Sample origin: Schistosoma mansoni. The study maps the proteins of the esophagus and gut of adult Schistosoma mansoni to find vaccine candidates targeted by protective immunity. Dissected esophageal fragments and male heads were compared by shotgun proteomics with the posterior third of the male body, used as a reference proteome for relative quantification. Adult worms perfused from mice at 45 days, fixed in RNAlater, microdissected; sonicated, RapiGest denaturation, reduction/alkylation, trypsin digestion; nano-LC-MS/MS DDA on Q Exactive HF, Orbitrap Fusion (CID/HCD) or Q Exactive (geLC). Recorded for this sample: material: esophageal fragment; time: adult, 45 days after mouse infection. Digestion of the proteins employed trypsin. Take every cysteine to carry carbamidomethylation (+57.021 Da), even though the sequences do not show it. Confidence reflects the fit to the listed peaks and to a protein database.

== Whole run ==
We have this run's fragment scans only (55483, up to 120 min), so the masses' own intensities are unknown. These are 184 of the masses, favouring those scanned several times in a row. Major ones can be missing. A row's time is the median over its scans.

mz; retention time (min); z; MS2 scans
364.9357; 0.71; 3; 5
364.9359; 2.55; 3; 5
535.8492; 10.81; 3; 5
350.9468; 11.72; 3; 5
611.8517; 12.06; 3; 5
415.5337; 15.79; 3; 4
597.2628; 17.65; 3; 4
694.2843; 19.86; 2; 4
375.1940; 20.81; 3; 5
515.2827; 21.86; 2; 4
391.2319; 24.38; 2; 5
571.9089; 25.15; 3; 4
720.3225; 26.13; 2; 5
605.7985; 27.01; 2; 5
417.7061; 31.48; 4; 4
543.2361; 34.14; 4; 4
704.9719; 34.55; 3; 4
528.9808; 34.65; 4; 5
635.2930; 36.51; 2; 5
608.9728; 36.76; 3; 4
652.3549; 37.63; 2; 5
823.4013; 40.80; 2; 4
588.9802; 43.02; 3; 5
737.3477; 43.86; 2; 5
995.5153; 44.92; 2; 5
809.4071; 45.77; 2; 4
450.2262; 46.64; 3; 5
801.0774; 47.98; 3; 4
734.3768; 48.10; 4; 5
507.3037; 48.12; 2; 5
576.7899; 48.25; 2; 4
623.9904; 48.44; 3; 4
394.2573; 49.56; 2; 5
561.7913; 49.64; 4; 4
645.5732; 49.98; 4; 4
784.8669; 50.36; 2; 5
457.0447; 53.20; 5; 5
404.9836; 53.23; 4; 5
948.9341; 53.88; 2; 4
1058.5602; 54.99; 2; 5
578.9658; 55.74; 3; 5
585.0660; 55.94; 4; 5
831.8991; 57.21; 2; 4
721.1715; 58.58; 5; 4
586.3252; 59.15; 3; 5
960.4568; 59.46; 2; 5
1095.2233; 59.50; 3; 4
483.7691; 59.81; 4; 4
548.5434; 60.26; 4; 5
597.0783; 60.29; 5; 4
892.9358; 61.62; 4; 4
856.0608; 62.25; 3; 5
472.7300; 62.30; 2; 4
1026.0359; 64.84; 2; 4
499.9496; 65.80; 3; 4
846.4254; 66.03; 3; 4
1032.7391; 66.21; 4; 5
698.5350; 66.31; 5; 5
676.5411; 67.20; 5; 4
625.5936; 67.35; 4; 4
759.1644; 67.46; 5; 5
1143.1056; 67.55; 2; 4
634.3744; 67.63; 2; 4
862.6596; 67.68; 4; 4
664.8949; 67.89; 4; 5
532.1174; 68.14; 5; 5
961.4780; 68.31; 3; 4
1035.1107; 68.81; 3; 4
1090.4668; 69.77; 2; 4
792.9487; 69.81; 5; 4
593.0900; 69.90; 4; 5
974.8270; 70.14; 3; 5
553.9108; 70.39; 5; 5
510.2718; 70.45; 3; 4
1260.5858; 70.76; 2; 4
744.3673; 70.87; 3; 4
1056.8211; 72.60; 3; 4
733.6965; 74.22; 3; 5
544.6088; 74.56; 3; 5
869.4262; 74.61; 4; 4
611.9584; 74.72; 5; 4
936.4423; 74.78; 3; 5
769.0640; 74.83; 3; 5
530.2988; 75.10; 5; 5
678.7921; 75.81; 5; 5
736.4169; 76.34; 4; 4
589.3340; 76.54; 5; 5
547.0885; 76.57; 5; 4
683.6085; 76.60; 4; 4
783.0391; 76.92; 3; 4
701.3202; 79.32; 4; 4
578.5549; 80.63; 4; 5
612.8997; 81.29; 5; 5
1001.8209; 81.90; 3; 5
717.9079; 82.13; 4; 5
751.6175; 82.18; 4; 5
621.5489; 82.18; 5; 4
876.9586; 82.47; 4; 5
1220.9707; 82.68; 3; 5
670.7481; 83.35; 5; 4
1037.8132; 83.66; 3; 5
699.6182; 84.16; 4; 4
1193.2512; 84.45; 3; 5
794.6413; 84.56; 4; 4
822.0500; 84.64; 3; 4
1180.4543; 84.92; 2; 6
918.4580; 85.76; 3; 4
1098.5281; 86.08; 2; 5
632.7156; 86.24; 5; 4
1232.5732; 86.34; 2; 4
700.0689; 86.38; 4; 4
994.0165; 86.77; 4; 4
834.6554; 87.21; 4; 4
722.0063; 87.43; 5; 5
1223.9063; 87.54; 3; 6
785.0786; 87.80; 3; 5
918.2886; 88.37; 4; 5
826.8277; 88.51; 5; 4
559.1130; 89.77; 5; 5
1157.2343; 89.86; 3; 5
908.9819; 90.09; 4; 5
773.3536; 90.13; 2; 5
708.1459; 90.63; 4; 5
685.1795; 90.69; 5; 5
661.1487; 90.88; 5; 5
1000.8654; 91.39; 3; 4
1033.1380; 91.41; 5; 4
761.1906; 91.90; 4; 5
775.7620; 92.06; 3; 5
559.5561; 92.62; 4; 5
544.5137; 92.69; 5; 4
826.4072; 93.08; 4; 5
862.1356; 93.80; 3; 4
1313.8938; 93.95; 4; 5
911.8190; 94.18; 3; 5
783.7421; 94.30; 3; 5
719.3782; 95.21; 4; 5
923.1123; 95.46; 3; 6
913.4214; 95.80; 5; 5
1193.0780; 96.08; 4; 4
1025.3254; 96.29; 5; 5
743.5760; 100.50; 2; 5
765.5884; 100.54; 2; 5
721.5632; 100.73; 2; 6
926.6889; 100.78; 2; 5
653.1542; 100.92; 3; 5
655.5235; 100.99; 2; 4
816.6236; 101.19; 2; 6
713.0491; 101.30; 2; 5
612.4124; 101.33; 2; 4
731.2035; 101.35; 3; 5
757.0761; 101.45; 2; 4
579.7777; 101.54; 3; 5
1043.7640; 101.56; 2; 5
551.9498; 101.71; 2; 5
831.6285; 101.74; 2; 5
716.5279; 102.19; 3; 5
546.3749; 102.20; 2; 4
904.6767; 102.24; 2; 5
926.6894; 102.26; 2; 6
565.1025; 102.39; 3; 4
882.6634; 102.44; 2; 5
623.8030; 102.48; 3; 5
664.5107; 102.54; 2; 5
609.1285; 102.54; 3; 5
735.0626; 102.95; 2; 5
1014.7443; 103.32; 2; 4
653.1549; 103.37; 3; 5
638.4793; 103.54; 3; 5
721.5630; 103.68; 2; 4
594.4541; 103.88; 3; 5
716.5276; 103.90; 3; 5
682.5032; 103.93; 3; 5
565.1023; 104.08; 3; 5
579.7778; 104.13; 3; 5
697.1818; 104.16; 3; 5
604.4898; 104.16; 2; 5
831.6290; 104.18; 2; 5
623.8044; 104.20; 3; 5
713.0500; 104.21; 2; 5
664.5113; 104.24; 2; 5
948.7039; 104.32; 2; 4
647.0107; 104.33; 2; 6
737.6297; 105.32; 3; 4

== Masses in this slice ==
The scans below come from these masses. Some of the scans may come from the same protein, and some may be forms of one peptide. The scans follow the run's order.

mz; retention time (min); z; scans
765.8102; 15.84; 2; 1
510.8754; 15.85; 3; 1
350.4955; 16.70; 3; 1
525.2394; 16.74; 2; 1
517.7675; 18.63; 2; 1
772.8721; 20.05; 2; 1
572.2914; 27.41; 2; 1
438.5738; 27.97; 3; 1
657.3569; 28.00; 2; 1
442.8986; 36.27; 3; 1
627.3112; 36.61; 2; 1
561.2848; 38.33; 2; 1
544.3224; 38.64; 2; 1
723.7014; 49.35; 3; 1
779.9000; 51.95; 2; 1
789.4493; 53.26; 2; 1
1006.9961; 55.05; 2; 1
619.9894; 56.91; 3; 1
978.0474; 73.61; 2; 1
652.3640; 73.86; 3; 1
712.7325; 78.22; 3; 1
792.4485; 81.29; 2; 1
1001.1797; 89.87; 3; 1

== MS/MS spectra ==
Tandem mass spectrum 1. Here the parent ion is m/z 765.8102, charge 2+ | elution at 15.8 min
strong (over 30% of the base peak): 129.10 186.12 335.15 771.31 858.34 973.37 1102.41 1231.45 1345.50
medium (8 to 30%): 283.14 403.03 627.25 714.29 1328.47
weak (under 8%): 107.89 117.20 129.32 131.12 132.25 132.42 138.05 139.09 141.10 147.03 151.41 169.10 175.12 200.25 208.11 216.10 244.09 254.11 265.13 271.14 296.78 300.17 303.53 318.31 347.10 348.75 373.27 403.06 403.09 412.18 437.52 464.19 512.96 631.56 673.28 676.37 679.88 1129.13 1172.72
Putative IDs:
- GKNEEDSGSYECR, very high
Interpreted peaks: 169.10 = b2-17 | 175.12 = y1 | 186.12 = b2 | 216.10 = int NE-28 | 244.09 = int NE | 283.14 = b3-17 | 300.17 = b3 | 335.15 = y2 | 412.18 = b4-17 | 464.19 = y3 | 627.25 = y4 | 673.28 = b6 | 714.29 = y5 | 771.31 = y6 | 858.34 = y7 | 973.37 = y8 | 1102.41 = y9 | 1231.45 = y10 | 1328.47 = y11-17 | 1345.50 = y11

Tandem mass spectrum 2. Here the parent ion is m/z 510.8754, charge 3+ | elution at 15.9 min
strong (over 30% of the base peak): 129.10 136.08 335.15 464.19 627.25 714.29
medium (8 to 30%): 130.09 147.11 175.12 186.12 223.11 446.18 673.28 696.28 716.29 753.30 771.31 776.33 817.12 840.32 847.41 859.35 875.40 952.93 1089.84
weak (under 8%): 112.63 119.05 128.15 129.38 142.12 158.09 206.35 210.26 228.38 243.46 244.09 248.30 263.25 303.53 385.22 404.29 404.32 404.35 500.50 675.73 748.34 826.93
Same neutral mass as scan 1, at another charge and at about the same time. Shared peaks include that scan's b2, b6, y1, y2, y3, y4, y5 and y6.
Putative IDs:
- GKNEEDSGSYECR, very high
Interpreted peaks: 136.08 = immonium Y | 158.09 = y1-17 | 175.12 = y1 | 186.12 = b2 | 244.09 = int NE | 335.15 = y2 | 446.18 = y3-18 | 464.19 = y3 | 627.25 = y4 | 673.28 = b6 | 696.28 = y5-18 | 714.29 = y5 | 753.30 = y6-18 | 771.31 = y6 | 840.32 = y7-18

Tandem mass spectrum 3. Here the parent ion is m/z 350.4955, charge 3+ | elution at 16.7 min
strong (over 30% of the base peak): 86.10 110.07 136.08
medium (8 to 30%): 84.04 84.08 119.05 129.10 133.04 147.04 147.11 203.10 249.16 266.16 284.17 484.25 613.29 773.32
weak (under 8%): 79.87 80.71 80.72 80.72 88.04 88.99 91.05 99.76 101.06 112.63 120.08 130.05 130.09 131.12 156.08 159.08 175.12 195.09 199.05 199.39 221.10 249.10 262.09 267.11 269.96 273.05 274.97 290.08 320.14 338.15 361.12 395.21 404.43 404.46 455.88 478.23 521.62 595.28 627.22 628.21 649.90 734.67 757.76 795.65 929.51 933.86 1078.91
Putative IDs:
- YICEAEHK, very high
Interpreted peaks: 84.04 = immonium E-18 | 84.08 = immonium K-17 | 86.10 = immonium L/I | 110.07 = immonium H | 129.10 = y1-18 | 130.09 = y1-17 | 133.04 = immonium C(cam) | 136.08 = immonium Y | 147.11 = y1 | 249.10 = int EH-18 | 249.16 = a2 | 262.09 = int CE-28 | 266.16 = y2-18 | 267.11 = int EH | 284.17 = y2 | 290.08 = int CE | 320.14 = int AEH-18 | 338.15 = int AEH | 361.12 = int CEA | 395.21 = y3-18 | 484.25 = y4 | 595.28 = y5-18 | 613.29 = y5 | 773.32 = y6

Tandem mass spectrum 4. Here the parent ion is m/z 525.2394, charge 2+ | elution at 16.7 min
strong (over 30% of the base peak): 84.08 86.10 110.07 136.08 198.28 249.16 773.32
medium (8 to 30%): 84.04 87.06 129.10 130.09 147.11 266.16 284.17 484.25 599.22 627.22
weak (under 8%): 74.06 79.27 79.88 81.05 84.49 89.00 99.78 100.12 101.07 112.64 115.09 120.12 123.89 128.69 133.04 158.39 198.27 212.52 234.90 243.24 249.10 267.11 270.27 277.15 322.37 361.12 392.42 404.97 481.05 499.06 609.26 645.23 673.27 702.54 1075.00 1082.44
The same neutral mass as scan 3, at another charge and at about the same time. Shared peaks include that scan's y1, y2, y4 and y6.
Putative IDs:
- YICEAEHK, high
Interpreted peaks: 84.04 = immonium E-18 | 84.08 = immonium K-17 | 86.10 = immonium L/I | 110.07 = immonium H | 129.10 = y1-18 | 130.09 = y1-17 | 133.04 = immonium C(cam) | 136.08 = immonium Y | 147.11 = y1 | 249.10 = int EH-18 | 249.16 = a2 | 266.16 = y2-18 | 267.11 = int EH | 277.15 = b2 | 284.17 = y2 | 361.12 = int CEA | 484.25 = y4 | 773.32 = y6

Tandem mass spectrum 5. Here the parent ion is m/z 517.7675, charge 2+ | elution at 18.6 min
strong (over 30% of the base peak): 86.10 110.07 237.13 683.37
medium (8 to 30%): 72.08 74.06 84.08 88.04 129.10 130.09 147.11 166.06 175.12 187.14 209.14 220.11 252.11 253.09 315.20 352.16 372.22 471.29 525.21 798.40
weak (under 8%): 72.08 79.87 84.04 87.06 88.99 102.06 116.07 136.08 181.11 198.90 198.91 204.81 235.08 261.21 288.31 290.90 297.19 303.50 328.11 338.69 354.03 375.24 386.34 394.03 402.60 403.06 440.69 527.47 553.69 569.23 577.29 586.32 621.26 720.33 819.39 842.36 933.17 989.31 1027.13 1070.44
Putative IDs:
- VHDPDVGPAK, very high
Interpreted peaks: 72.08 = immonium V | 84.08 = immonium K-17 | 88.04 = immonium D | 110.07 = immonium H | 129.10 = y1-18 | 130.09 = y1-17 | 147.11 = y1 | 209.14 = a2 | 237.13 = b2 | 253.09 = int HD | 297.19 = y3-18 | 315.20 = y3 | 328.11 = int DPD | 352.16 = b3 | 372.22 = y4 | 471.29 = y5 | 586.32 = y6 | 683.37 = y7 | 720.33 = b7 | 798.40 = y8

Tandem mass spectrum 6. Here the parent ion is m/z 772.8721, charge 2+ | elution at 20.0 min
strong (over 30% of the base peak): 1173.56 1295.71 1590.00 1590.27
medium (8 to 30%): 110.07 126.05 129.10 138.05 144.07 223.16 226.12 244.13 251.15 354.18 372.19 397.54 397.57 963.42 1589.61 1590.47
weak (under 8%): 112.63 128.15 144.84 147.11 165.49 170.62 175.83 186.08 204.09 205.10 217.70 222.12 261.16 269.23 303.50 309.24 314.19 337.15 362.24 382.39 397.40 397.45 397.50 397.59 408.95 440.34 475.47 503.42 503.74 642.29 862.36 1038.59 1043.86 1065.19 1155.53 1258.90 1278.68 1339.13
Putative IDs:
- DKQPLTGYHDENK, very high
Interpreted peaks: 110.07 = immonium H | 129.10 = y1-18 | 147.11 = y1 | 226.12 = b2-18 | 244.13 = b2 | 261.16 = y2 | 354.18 = b3-18 | 372.19 = b3 | 642.29 = y5 | 862.36 = y7 | 963.42 = y8 | 1155.53 = b10 | 1173.56 = y10

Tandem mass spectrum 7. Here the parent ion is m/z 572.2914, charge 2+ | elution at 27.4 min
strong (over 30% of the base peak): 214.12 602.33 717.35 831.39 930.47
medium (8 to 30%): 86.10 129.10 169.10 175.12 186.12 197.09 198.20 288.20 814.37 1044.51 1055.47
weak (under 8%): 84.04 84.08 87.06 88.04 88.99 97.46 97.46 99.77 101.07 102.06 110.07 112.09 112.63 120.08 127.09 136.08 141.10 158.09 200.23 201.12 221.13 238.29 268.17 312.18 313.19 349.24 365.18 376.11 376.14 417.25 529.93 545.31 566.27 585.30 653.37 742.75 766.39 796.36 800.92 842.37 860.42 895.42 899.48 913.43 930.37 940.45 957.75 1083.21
Putative IDs:
- VNVNDGQELR, very high
Interpreted peaks: 84.04 = immonium E-18 | 86.10 = immonium L/I | 87.06 = immonium N | 88.04 = immonium D | 101.07 = immonium Q | 102.06 = immonium E | 112.09 = immonium R-17 | 158.09 = y1-17 | 175.12 = y1 | 186.12 = a2 | 197.09 = b2-17 | 214.12 = b2 | 288.20 = y2 | 313.19 = b3 | 417.25 = y3 | 545.31 = y4 | 585.30 = y5-17 | 602.33 = y5 | 717.35 = y6 | 814.37 = y7-17 | 831.39 = y7 | 913.43 = y8-17 | 930.47 = y8 | 1044.51 = y9

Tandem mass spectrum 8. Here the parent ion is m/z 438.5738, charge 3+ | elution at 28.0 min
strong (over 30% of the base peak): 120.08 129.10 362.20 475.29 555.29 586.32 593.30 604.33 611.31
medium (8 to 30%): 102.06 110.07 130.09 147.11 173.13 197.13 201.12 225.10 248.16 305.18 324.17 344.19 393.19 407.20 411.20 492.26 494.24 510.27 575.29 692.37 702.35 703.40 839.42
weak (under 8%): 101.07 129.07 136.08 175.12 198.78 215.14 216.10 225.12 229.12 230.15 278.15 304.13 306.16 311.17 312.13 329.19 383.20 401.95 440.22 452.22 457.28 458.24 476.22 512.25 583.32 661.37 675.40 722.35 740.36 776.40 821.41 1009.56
Putative IDs:
- VSHSVTVEIGGTK, very high
Interpreted peaks: 102.06 = immonium E | 110.07 = immonium H | 129.10 = y1-18 | 130.09 = y1-17 | 147.11 = y1 | 173.13 = int VT-28 | 201.12 = int VT | 216.10 = int GGT | 225.10 = int SH | 229.12 = int VE | 230.15 = y2-18 | 248.16 = y2 | 305.18 = y3 | 312.13 = int SHS | 324.17 = b3 | 344.19 = y4-18 | 362.20 = y4 | 383.20 = a4 | 393.19 = b4-18 | 411.20 = b4 | 457.28 = y5-18 | 475.29 = y5 | 492.26 = b5-18 | 510.27 = b5 | 575.29 = b12-18^2 | 583.32 = a6 | 586.32 = y6-18 | 593.30 = b6-18 | 604.33 = y6 | 611.31 = b6 | 692.37 = b7-18 | 703.40 = y7 | 821.41 = b8-18 | 839.42 = b8

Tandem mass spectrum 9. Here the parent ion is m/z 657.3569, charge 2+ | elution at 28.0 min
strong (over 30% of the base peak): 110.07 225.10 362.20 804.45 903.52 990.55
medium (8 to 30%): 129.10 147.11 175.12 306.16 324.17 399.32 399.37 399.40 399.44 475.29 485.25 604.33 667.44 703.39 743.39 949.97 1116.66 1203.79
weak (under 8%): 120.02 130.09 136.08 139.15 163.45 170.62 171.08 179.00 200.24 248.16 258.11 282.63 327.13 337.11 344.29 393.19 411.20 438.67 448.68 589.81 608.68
The same neutral mass as scan 8, in a different charge state and at about the same time. Shared peaks include scan 8's b3, b4, y1, y2, y4, y5, y6 and y7.
Putative IDs:
- VSHSVTVEIGGTK, very high
Interpreted peaks: 110.07 = immonium H | 129.10 = y1-18 | 130.09 = y1-17 | 147.11 = y1 | 225.10 = int SH | 248.16 = y2 | 324.17 = b3 | 362.20 = y4 | 393.19 = b4-18 | 411.20 = b4 | 475.29 = y5 | 604.33 = y6 | 703.39 = y7 | 804.45 = y8 | 903.52 = y9 | 990.55 = y10

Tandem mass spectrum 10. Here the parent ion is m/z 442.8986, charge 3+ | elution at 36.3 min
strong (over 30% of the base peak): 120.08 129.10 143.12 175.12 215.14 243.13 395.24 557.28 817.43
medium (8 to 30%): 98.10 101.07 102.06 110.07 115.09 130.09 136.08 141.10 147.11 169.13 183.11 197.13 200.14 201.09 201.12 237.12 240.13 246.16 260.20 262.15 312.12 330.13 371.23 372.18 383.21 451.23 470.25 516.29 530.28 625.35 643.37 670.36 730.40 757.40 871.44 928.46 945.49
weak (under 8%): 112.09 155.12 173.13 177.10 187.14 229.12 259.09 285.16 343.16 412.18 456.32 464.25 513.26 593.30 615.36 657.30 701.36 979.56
Putative IDs:
- NIDINSLSASHR, very high
Interpreted peaks: 110.07 = immonium H | 112.09 = immonium R-17 | 175.12 = y1 | 200.14 = a2 | 343.16 = b3 | 470.25 = y4 | 557.28 = y5 | 670.36 = y6 | 757.40 = y7 | 871.44 = y8 | 928.46 = b9

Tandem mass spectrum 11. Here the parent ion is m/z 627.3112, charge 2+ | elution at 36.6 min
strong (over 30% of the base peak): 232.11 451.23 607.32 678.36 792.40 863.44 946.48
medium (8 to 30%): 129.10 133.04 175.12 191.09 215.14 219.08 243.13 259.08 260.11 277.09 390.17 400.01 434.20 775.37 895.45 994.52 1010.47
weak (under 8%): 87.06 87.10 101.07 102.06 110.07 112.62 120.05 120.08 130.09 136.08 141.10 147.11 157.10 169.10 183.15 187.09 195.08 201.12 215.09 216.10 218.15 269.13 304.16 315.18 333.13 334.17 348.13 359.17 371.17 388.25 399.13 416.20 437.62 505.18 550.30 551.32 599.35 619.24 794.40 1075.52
Putative IDs:
- CVVTNEYGLAK, high
Interpreted peaks: 87.06 = immonium N | 102.06 = immonium E | 129.10 = y1-18 | 130.09 = y1-17 | 133.04 = a1 | 136.08 = immonium Y | 147.11 = y1 | 201.12 = y2-17 | 218.15 = y2 | 232.11 = a2 | 260.11 = b2 | 359.17 = b3 | 388.25 = y4 | 551.32 = y5 | 794.40 = y7 | 895.45 = y8 | 994.52 = y9
Likely also present: LEM[+15.9949]ANAGVFER [z=2] - 175.12 = y1 | 243.13 = b2 | 304.16 = y2 | 390.17 = b3 | 451.23 = y3 | 550.30 = y4 | 607.32 = y5 | 678.36 = y6 | 792.40 = y7 | 863.44 = y8 | 1010.47 = y9

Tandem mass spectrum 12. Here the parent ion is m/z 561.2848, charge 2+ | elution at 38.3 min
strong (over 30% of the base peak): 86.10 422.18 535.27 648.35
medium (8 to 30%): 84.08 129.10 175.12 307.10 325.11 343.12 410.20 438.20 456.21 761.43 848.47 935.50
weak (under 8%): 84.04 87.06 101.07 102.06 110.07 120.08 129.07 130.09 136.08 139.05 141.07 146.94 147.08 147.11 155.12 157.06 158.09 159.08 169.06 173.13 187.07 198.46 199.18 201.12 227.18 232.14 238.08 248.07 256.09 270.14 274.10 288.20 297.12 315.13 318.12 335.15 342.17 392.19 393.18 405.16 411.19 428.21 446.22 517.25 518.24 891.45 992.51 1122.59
Putative IDs:
- EGSSLILSCR, very high
Interpreted peaks: 84.04 = immonium E-18 | 86.10 = immonium L/I | 102.06 = a1 | 158.09 = y1-17 | 159.08 = a2 | 169.06 = b2-18 | 173.13 = int SL-28 | 175.12 = y1 | 187.07 = b2 | 199.18 = int LI-28 | 201.12 = int SL | 227.18 = int LI | 248.07 = int SC | 256.09 = b3-18 | 274.10 = b3 | 318.12 = y2-17 | 335.15 = y2 | 343.12 = b4-18 | 405.16 = y3-17 | 422.18 = y3 | 456.21 = b5-18 | 517.25 = y4-18 | 518.24 = y4-17 | 535.27 = y4 | 648.35 = y5 | 761.43 = y6 | 848.47 = y7 | 935.50 = y8 | 992.51 = y9

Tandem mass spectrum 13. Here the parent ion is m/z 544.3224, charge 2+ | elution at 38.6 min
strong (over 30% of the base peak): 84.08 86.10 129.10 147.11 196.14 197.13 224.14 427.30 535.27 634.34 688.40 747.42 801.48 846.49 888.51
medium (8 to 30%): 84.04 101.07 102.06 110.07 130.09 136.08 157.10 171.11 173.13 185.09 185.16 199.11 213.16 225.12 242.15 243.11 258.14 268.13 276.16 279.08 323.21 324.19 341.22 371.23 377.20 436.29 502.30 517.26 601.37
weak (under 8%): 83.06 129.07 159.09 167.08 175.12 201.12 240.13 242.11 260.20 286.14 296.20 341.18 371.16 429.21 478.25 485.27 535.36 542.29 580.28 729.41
Putative IDs:
- QLVLVGTTEK, very high
Interpreted peaks: 84.04 = immonium E-18 | 84.08 = immonium K-17 | 86.10 = immonium L/I | 101.07 = a1 | 102.06 = immonium E | 129.10 = y1-18 | 130.09 = y1-17 | 147.11 = y1 | 157.10 = int VG | 185.16 = int LV-28 | 213.16 = int LV | 224.14 = b2-18 | 225.12 = b2-17 | 242.15 = b2 | 258.14 = y2-18 | 276.16 = y2 | 323.21 = b3-18 | 324.19 = b3-17 | 341.22 = b3 | 371.23 = int LVGT | 377.20 = y3 | 436.29 = b4-18 | 478.25 = y4 | 517.26 = y5-18 | 535.27 = y5 | 535.36 = b5-18 | 634.34 = y6 | 729.41 = y7-18 | 747.42 = y7 | 846.49 = y8

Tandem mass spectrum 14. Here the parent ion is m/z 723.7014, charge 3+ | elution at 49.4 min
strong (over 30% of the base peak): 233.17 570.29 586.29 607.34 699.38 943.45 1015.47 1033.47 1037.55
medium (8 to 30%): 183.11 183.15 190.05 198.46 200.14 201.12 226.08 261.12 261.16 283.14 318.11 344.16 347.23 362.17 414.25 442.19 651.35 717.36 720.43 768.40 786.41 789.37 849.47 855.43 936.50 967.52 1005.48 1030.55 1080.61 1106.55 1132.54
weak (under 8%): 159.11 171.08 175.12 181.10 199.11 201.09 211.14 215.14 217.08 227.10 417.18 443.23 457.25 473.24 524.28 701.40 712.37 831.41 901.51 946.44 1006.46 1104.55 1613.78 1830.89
Putative IDs:
- RGATAELSCSVTSEIPYTVK, very high
Interpreted peaks: 183.11 = int LS-18 | 183.15 = int IP-28 | 201.09 = int AE | 201.12 = int LS | 211.14 = int IP | 217.08 = int SE | 261.12 = int PY | 344.16 = int PYT-18 | 347.23 = y3 | 362.17 = int PYT | 457.25 = b5 | 586.29 = b6 | 607.34 = y5 | 699.38 = b7 | 720.43 = y6 | 768.40 = b8-18 | 786.41 = b8 | 849.47 = y7 | 936.50 = y8 | 946.44 = b9 | 1005.48 = a10 | 1015.47 = b10-18 | 1033.47 = b10 | 1037.55 = y9 | 1104.55 = a11 | 1132.54 = b11

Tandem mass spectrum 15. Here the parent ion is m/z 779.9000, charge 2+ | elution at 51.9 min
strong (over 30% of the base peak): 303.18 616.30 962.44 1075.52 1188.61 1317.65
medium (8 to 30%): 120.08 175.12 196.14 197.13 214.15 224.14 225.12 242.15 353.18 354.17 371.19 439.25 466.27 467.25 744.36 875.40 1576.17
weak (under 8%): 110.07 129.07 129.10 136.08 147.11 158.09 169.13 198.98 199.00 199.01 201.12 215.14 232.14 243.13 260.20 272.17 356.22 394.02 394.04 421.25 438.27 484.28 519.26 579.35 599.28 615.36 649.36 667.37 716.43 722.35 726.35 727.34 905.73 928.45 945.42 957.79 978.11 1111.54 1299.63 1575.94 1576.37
Putative IDs:
- QLEIISMQPTDAGR, very high
Interpreted peaks: 129.07 = int AG | 158.09 = y1-17 | 175.12 = y1 | 201.12 = int IS | 214.15 = a2 | 215.14 = int LE-28 | 224.14 = b2-18 | 225.12 = b2-17 | 232.14 = y2 | 242.15 = b2 | 243.13 = int LE | 303.18 = y3 | 353.18 = b3-18 | 354.17 = b3-17 | 356.22 = int LEI | 371.19 = b3 | 466.27 = b4-18 | 467.25 = b4-17 | 484.28 = b4 | 519.26 = y5 | 579.35 = b5-18 | 599.28 = y6-17 | 616.30 = y6 | 667.37 = b6-17 | 726.35 = y7-18 | 727.34 = y7-17 | 744.36 = y7 | 875.40 = y8 | 945.42 = y9-17 | 962.44 = y9 | 1075.52 = y10 | 1188.61 = y11 | 1299.63 = y12-18 | 1317.65 = y12

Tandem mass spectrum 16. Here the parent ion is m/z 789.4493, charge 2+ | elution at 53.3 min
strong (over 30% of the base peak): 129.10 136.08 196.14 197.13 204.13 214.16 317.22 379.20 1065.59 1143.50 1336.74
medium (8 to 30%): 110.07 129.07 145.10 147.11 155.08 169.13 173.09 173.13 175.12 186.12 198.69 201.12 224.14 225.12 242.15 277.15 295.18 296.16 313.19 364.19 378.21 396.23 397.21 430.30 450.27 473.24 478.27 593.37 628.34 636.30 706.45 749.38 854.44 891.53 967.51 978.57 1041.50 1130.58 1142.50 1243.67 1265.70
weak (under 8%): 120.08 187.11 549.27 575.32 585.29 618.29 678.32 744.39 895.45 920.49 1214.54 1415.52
Putative IDs:
- QIATVSSGQLYIIGK, very high
Interpreted peaks: 129.10 = y1-18 | 136.08 = immonium Y | 145.10 = int AT-28 | 147.11 = y1 | 155.08 = int AT-18 | 173.09 = int AT | 173.13 = int TV-28 | 186.12 = y2-18 | 187.11 = y2-17 | 201.12 = int TV | 204.13 = y2 | 214.16 = a2 | 224.14 = b2-18 | 225.12 = b2-17 | 242.15 = b2 | 277.15 = int LY | 295.18 = b3-18 | 296.16 = b3-17 | 313.19 = b3 | 317.22 = y3 | 396.23 = b4-18 | 397.21 = b4-17 | 430.30 = y4 | 593.37 = y5 | 706.45 = y6 | 744.39 = b8 | 854.44 = b9-18 | 891.53 = y8 | 967.51 = b10-18 | 978.57 = y9 | 1065.59 = y10 | 1130.58 = b11-18 | 1243.67 = b12-18 | 1265.70 = y12

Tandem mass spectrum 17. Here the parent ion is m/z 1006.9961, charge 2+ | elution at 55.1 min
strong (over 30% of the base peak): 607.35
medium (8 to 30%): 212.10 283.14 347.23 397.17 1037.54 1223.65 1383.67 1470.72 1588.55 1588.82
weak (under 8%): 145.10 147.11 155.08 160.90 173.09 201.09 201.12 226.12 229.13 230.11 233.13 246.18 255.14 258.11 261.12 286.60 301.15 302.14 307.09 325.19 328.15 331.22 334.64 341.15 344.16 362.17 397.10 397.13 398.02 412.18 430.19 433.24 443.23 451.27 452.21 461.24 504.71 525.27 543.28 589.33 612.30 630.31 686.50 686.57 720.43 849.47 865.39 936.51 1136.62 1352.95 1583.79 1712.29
Relative to scan 14, the neutral mass is about 156.10 Da lighter. Recurring here: scan 14's y3, y5, y6, y7, y8 and y9. Moved by the same mass: scan 14's b5 to 301.15 (b4 here), b6 to 430.19 (b5 here), b7 to 543.28 (b6 here), b8 to 630.31 (b7 here).
Putative IDs:
- GATAELSCSVTSEIPYTVK, very high
Interpreted peaks: 145.10 = int AT-28 | 147.11 = y1 | 155.08 = int AT-18 | 173.09 = int AT | 201.09 = int AE | 201.12 = int LS | 212.10 = b3-18 | 230.11 = b3 | 233.13 = int PY-28 | 246.18 = y2 | 261.12 = int PY | 283.14 = b4-18 | 301.15 = b4 | 302.14 = int TAE | 344.16 = int PYT-18 | 347.23 = y3 | 362.17 = int PYT | 412.18 = b5-18 | 430.19 = b5 | 461.24 = int PYTV | 525.27 = b6-18 | 543.28 = b6 | 589.33 = y5-18 | 607.35 = y5 | 612.30 = b7-18 | 630.31 = b7 | 720.43 = y6 | 849.47 = y7 | 936.51 = y8 | 1037.54 = y9 | 1136.62 = y10 | 1223.65 = y11 | 1470.72 = y13 | 1583.79 = y14

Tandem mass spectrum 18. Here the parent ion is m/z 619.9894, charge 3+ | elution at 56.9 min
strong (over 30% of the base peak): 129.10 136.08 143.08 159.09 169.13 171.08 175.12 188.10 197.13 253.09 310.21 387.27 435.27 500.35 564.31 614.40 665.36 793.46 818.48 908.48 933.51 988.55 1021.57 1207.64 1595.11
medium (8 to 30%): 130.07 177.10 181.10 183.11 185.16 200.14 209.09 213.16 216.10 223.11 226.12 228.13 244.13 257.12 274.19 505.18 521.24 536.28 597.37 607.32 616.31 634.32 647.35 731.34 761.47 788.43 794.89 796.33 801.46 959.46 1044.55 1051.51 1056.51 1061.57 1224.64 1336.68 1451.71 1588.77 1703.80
Putative IDs:
- LNDKYYQDGFNLIVR, very high
Interpreted peaks: 136.08 = immonium Y | 175.12 = y1 | 200.14 = a2 | 228.13 = b2 | 274.19 = y2 | 387.27 = y3 | 500.35 = y4 | 521.24 = int NDKY | 597.37 = y5-17 | 614.40 = y5 | 616.31 = b5-18 | 634.32 = b5 | 761.47 = y6 | 801.46 = y7-17 | 818.48 = y7 | 933.51 = y8 | 1044.55 = y9-17 | 1061.57 = y9 | 1224.64 = y10
Likely also present: NTPVLLHDHDEWLDKTEFLR [z=4] - 216.10 = b2 | 435.27 = y3 | 564.31 = y4 | 665.36 = y5 | 793.46 = y6 | 908.48 = y7 | 1021.57 = y8 | 1207.64 = y9 | 1336.68 = y10 | 1451.71 = y11 | 1588.77 = y12 | 1703.80 = y13

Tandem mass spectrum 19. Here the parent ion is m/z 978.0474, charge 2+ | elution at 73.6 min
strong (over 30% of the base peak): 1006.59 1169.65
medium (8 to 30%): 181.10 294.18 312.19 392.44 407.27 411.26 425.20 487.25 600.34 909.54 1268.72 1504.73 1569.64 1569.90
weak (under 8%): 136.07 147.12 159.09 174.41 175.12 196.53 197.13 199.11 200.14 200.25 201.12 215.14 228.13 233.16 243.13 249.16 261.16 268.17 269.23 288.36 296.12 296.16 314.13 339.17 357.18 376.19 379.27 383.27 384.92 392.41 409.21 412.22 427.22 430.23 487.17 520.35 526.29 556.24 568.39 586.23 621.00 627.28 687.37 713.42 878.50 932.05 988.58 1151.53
Putative IDs:
- IFDPTLVYPPVIIGPEGK, very high
Interpreted peaks: 136.07 = immonium Y | 181.10 = int PT-18 | 197.13 = int PV | 199.11 = int PT | 215.14 = int TL | 233.16 = a2 | 261.16 = b2 | 268.17 = int IGP | 294.18 = int PPV | 296.12 = int DPT-18 | 312.19 = int PTL | 314.13 = int DPT | 376.19 = b3 | 383.27 = int VIIG | 407.27 = int PPVI | 411.26 = int PTLV | 412.22 = y4-18 | 427.22 = int DPTL | 430.23 = y4 | 487.25 = y5 | 520.35 = int PPVII | 600.34 = y6 | 687.37 = b6 | 713.42 = y7 | 909.54 = y9 | 988.58 = y10-18 | 1006.59 = y10 | 1169.65 = y11 | 1268.72 = y12

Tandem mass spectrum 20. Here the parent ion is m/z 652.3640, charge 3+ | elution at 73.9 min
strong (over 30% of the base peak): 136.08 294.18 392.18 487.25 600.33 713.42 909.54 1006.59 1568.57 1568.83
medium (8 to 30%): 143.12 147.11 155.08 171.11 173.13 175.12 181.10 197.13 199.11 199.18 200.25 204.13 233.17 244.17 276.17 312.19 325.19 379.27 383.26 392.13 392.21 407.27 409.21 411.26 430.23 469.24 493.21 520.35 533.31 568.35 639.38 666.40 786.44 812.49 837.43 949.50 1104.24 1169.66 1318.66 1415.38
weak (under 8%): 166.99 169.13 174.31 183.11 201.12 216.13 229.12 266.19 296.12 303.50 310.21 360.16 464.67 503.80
The same neutral mass as scan 19, at another charge and at about the same time. Recurring here: that scan's y4, y5, y6, y7, y9, y10 and y11.
Putative IDs:
- IFDPTLVYPPVIIGPEGK, high
Interpreted peaks: 136.08 = immonium Y | 143.12 = int IG-28 | 147.11 = y1 | 155.08 = int GP | 169.13 = int PV-28 | 171.11 = int IG | 181.10 = int PT-18 | 197.13 = int PV | 199.11 = int PT | 204.13 = y2 | 233.17 = a2 | 294.18 = int PPV | 310.21 = int PVI | 312.19 = int PTL | 360.16 = int FDP | 383.26 = int VIIG | 407.27 = int PPVI | 411.26 = int PTLV | 430.23 = y4 | 469.24 = y5-18 | 487.25 = y5 | 503.80 = y10^2 | 520.35 = int PPVII | 600.33 = y6 | 713.42 = y7 | 786.44 = b7 | 812.49 = y8 | 909.54 = y9 | 949.50 = b8 | 1006.59 = y10 | 1169.66 = y11

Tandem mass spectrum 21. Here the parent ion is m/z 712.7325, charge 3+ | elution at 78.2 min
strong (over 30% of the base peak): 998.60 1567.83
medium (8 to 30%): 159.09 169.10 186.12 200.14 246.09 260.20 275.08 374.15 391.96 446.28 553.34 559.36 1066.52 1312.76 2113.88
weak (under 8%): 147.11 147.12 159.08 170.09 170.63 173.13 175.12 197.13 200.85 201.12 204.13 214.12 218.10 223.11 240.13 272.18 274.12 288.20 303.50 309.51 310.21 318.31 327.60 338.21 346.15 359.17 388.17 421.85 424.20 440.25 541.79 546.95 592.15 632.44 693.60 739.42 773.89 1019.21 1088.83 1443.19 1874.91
Putative IDs:
- [-17.0265]-QIICNVLDAKPAATVIWLK, high
Interpreted peaks: 147.11 = y1 | 159.09 = immonium W | 197.13 = a2 | 240.13 = int PAA | 260.20 = y2 | 310.21 = a3 | 338.21 = b3 | 374.15 = int CNV | 388.17 = int ICN | 440.25 = int PAATV | 446.28 = y3 | 553.34 = int PAATVI | 559.36 = y4 | 998.60 = y9 | 1312.76 = y12

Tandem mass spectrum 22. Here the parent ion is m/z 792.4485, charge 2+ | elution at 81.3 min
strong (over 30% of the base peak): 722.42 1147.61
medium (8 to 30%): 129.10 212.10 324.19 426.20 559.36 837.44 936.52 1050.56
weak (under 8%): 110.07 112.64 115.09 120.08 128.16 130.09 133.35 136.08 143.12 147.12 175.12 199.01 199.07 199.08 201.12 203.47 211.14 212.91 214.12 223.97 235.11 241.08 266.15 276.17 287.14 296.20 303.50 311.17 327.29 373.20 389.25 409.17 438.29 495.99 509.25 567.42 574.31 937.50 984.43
Putative IDs:
- [-17.0265]-QLVLPNVDYGIITR, high
Interpreted peaks: 136.08 = immonium Y | 175.12 = y1 | 211.14 = int LP | 212.10 = int PN | 214.12 = int NV | 276.17 = y2 | 296.20 = a3 | 311.17 = int PNV | 324.19 = b3 | 389.25 = y3 | 426.20 = int PNVD | 559.36 = y5 | 574.31 = y10^2 | 722.42 = y6 | 837.44 = y7 | 936.52 = y8 | 1050.56 = y9 | 1147.61 = y10

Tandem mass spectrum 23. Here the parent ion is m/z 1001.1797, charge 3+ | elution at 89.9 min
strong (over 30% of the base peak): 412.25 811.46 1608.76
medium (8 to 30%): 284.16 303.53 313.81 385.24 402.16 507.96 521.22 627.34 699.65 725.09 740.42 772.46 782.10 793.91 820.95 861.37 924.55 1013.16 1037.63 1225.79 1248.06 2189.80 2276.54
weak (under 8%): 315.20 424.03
Putative IDs:
- EGSSEFELGNQEIGLLTCIIAISQPPAK, high
Interpreted peaks: 315.20 = y3 | 385.24 = int GLLT | 412.25 = y4 | 627.34 = y6 | 740.42 = y7 | 811.46 = y8 | 861.37 = b8-18 | 924.55 = y9 | 1037.63 = y10

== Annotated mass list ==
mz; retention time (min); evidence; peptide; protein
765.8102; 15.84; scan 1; GKNEEDSGSYECR; Hemicentin-1 (A0A5K4FDL1)
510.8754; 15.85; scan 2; GKNEEDSGSYECR; Hemicentin-1 (A0A5K4FDL1)
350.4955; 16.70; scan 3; YICEAEHK; Hemicentin-1 (A0A5K4FDL1)
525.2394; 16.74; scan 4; YICEAEHK; Hemicentin-1 (A0A5K4FDL1)
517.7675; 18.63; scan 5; VHDPDVGPAK; Hemicentin-1 (A0A5K4FDL1)
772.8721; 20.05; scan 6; DKQPLTGYHDENK; Hemicentin-1 (A0A5K4FDL1)
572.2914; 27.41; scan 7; VNVNDGQELR; Hemicentin-1 (A0A5K4FDL1)
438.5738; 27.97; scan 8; VSHSVTVEIGGTK; Hemicentin-1 (A0A5K4FDL1)
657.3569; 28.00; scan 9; VSHSVTVEIGGTK; Hemicentin-1 (A0A5K4FDL1)
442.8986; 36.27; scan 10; NIDINSLSASHR; Proteasome-associated protein ECM29 homolog (A0A3Q0KBX2)
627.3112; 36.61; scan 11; CVVTNEYGLAK; Hemicentin-1 (A0A5K4FDL1)
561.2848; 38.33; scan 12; EGSSLILSCR; Hemicentin-1 (A0A5K4FDL1)
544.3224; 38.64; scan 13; QLVLVGTTEK; Hemicentin-1 (A0A5K4FDL1)
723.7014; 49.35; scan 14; RGATAELSCSVTSEIPYTVK; Hemicentin-1 (A0A5K4FDL1)
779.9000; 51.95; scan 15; QLEIISMQPTDAGR; Hemicentin-1 (A0A5K4FDL1)
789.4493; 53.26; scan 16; QIATVSSGQLYIIGK; Hemicentin-1 (A0A5K4FDL1)
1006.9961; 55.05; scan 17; GATAELSCSVTSEIPYTVK; Hemicentin-1 (A0A5K4FDL1)
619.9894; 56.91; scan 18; LNDKYYQDGFNLIVR; Hemicentin-1 (A0A5K4FDL1)
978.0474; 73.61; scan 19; IFDPTLVYPPVIIGPEGK; Hemicentin-1 (A0A5K4FDL1)
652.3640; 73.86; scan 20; IFDPTLVYPPVIIGPEGK; Hemicentin-1 (A0A5K4FDL1)
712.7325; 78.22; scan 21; [-17.0265]-QIICNVLDAKPAATVIWLK; Hemicentin-1 (A0A5K4FDL1)
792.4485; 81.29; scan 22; [-17.0265]-QLVLPNVDYGIITR; Hemicentin-1 (A0A5K4FDL1)
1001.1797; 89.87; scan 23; EGSSEFELGNQEIGLLTCIIAISQPPAK; Hemicentin-1 (A0A5K4FDL1)

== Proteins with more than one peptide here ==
- Scans 1, 2, 3, 4, 5, 6, 7, 8, 9, 11, 12, 13, 14, 15, 16, 17, 18, 19, 20, 21, 22 and 23: 18 peptides of Hemicentin-1 (A0A5K4FDL1). These scans cover residues 71-80, 173-187, 457-476, 480-492, 630-637, 666-675, 926-938, 949-977, 986-1000, 1149-1176, 1206-1218, 1545-1554, 1707-1720, 1735-1752, 1818-1828 and 1989-2002 of its 4331 residues.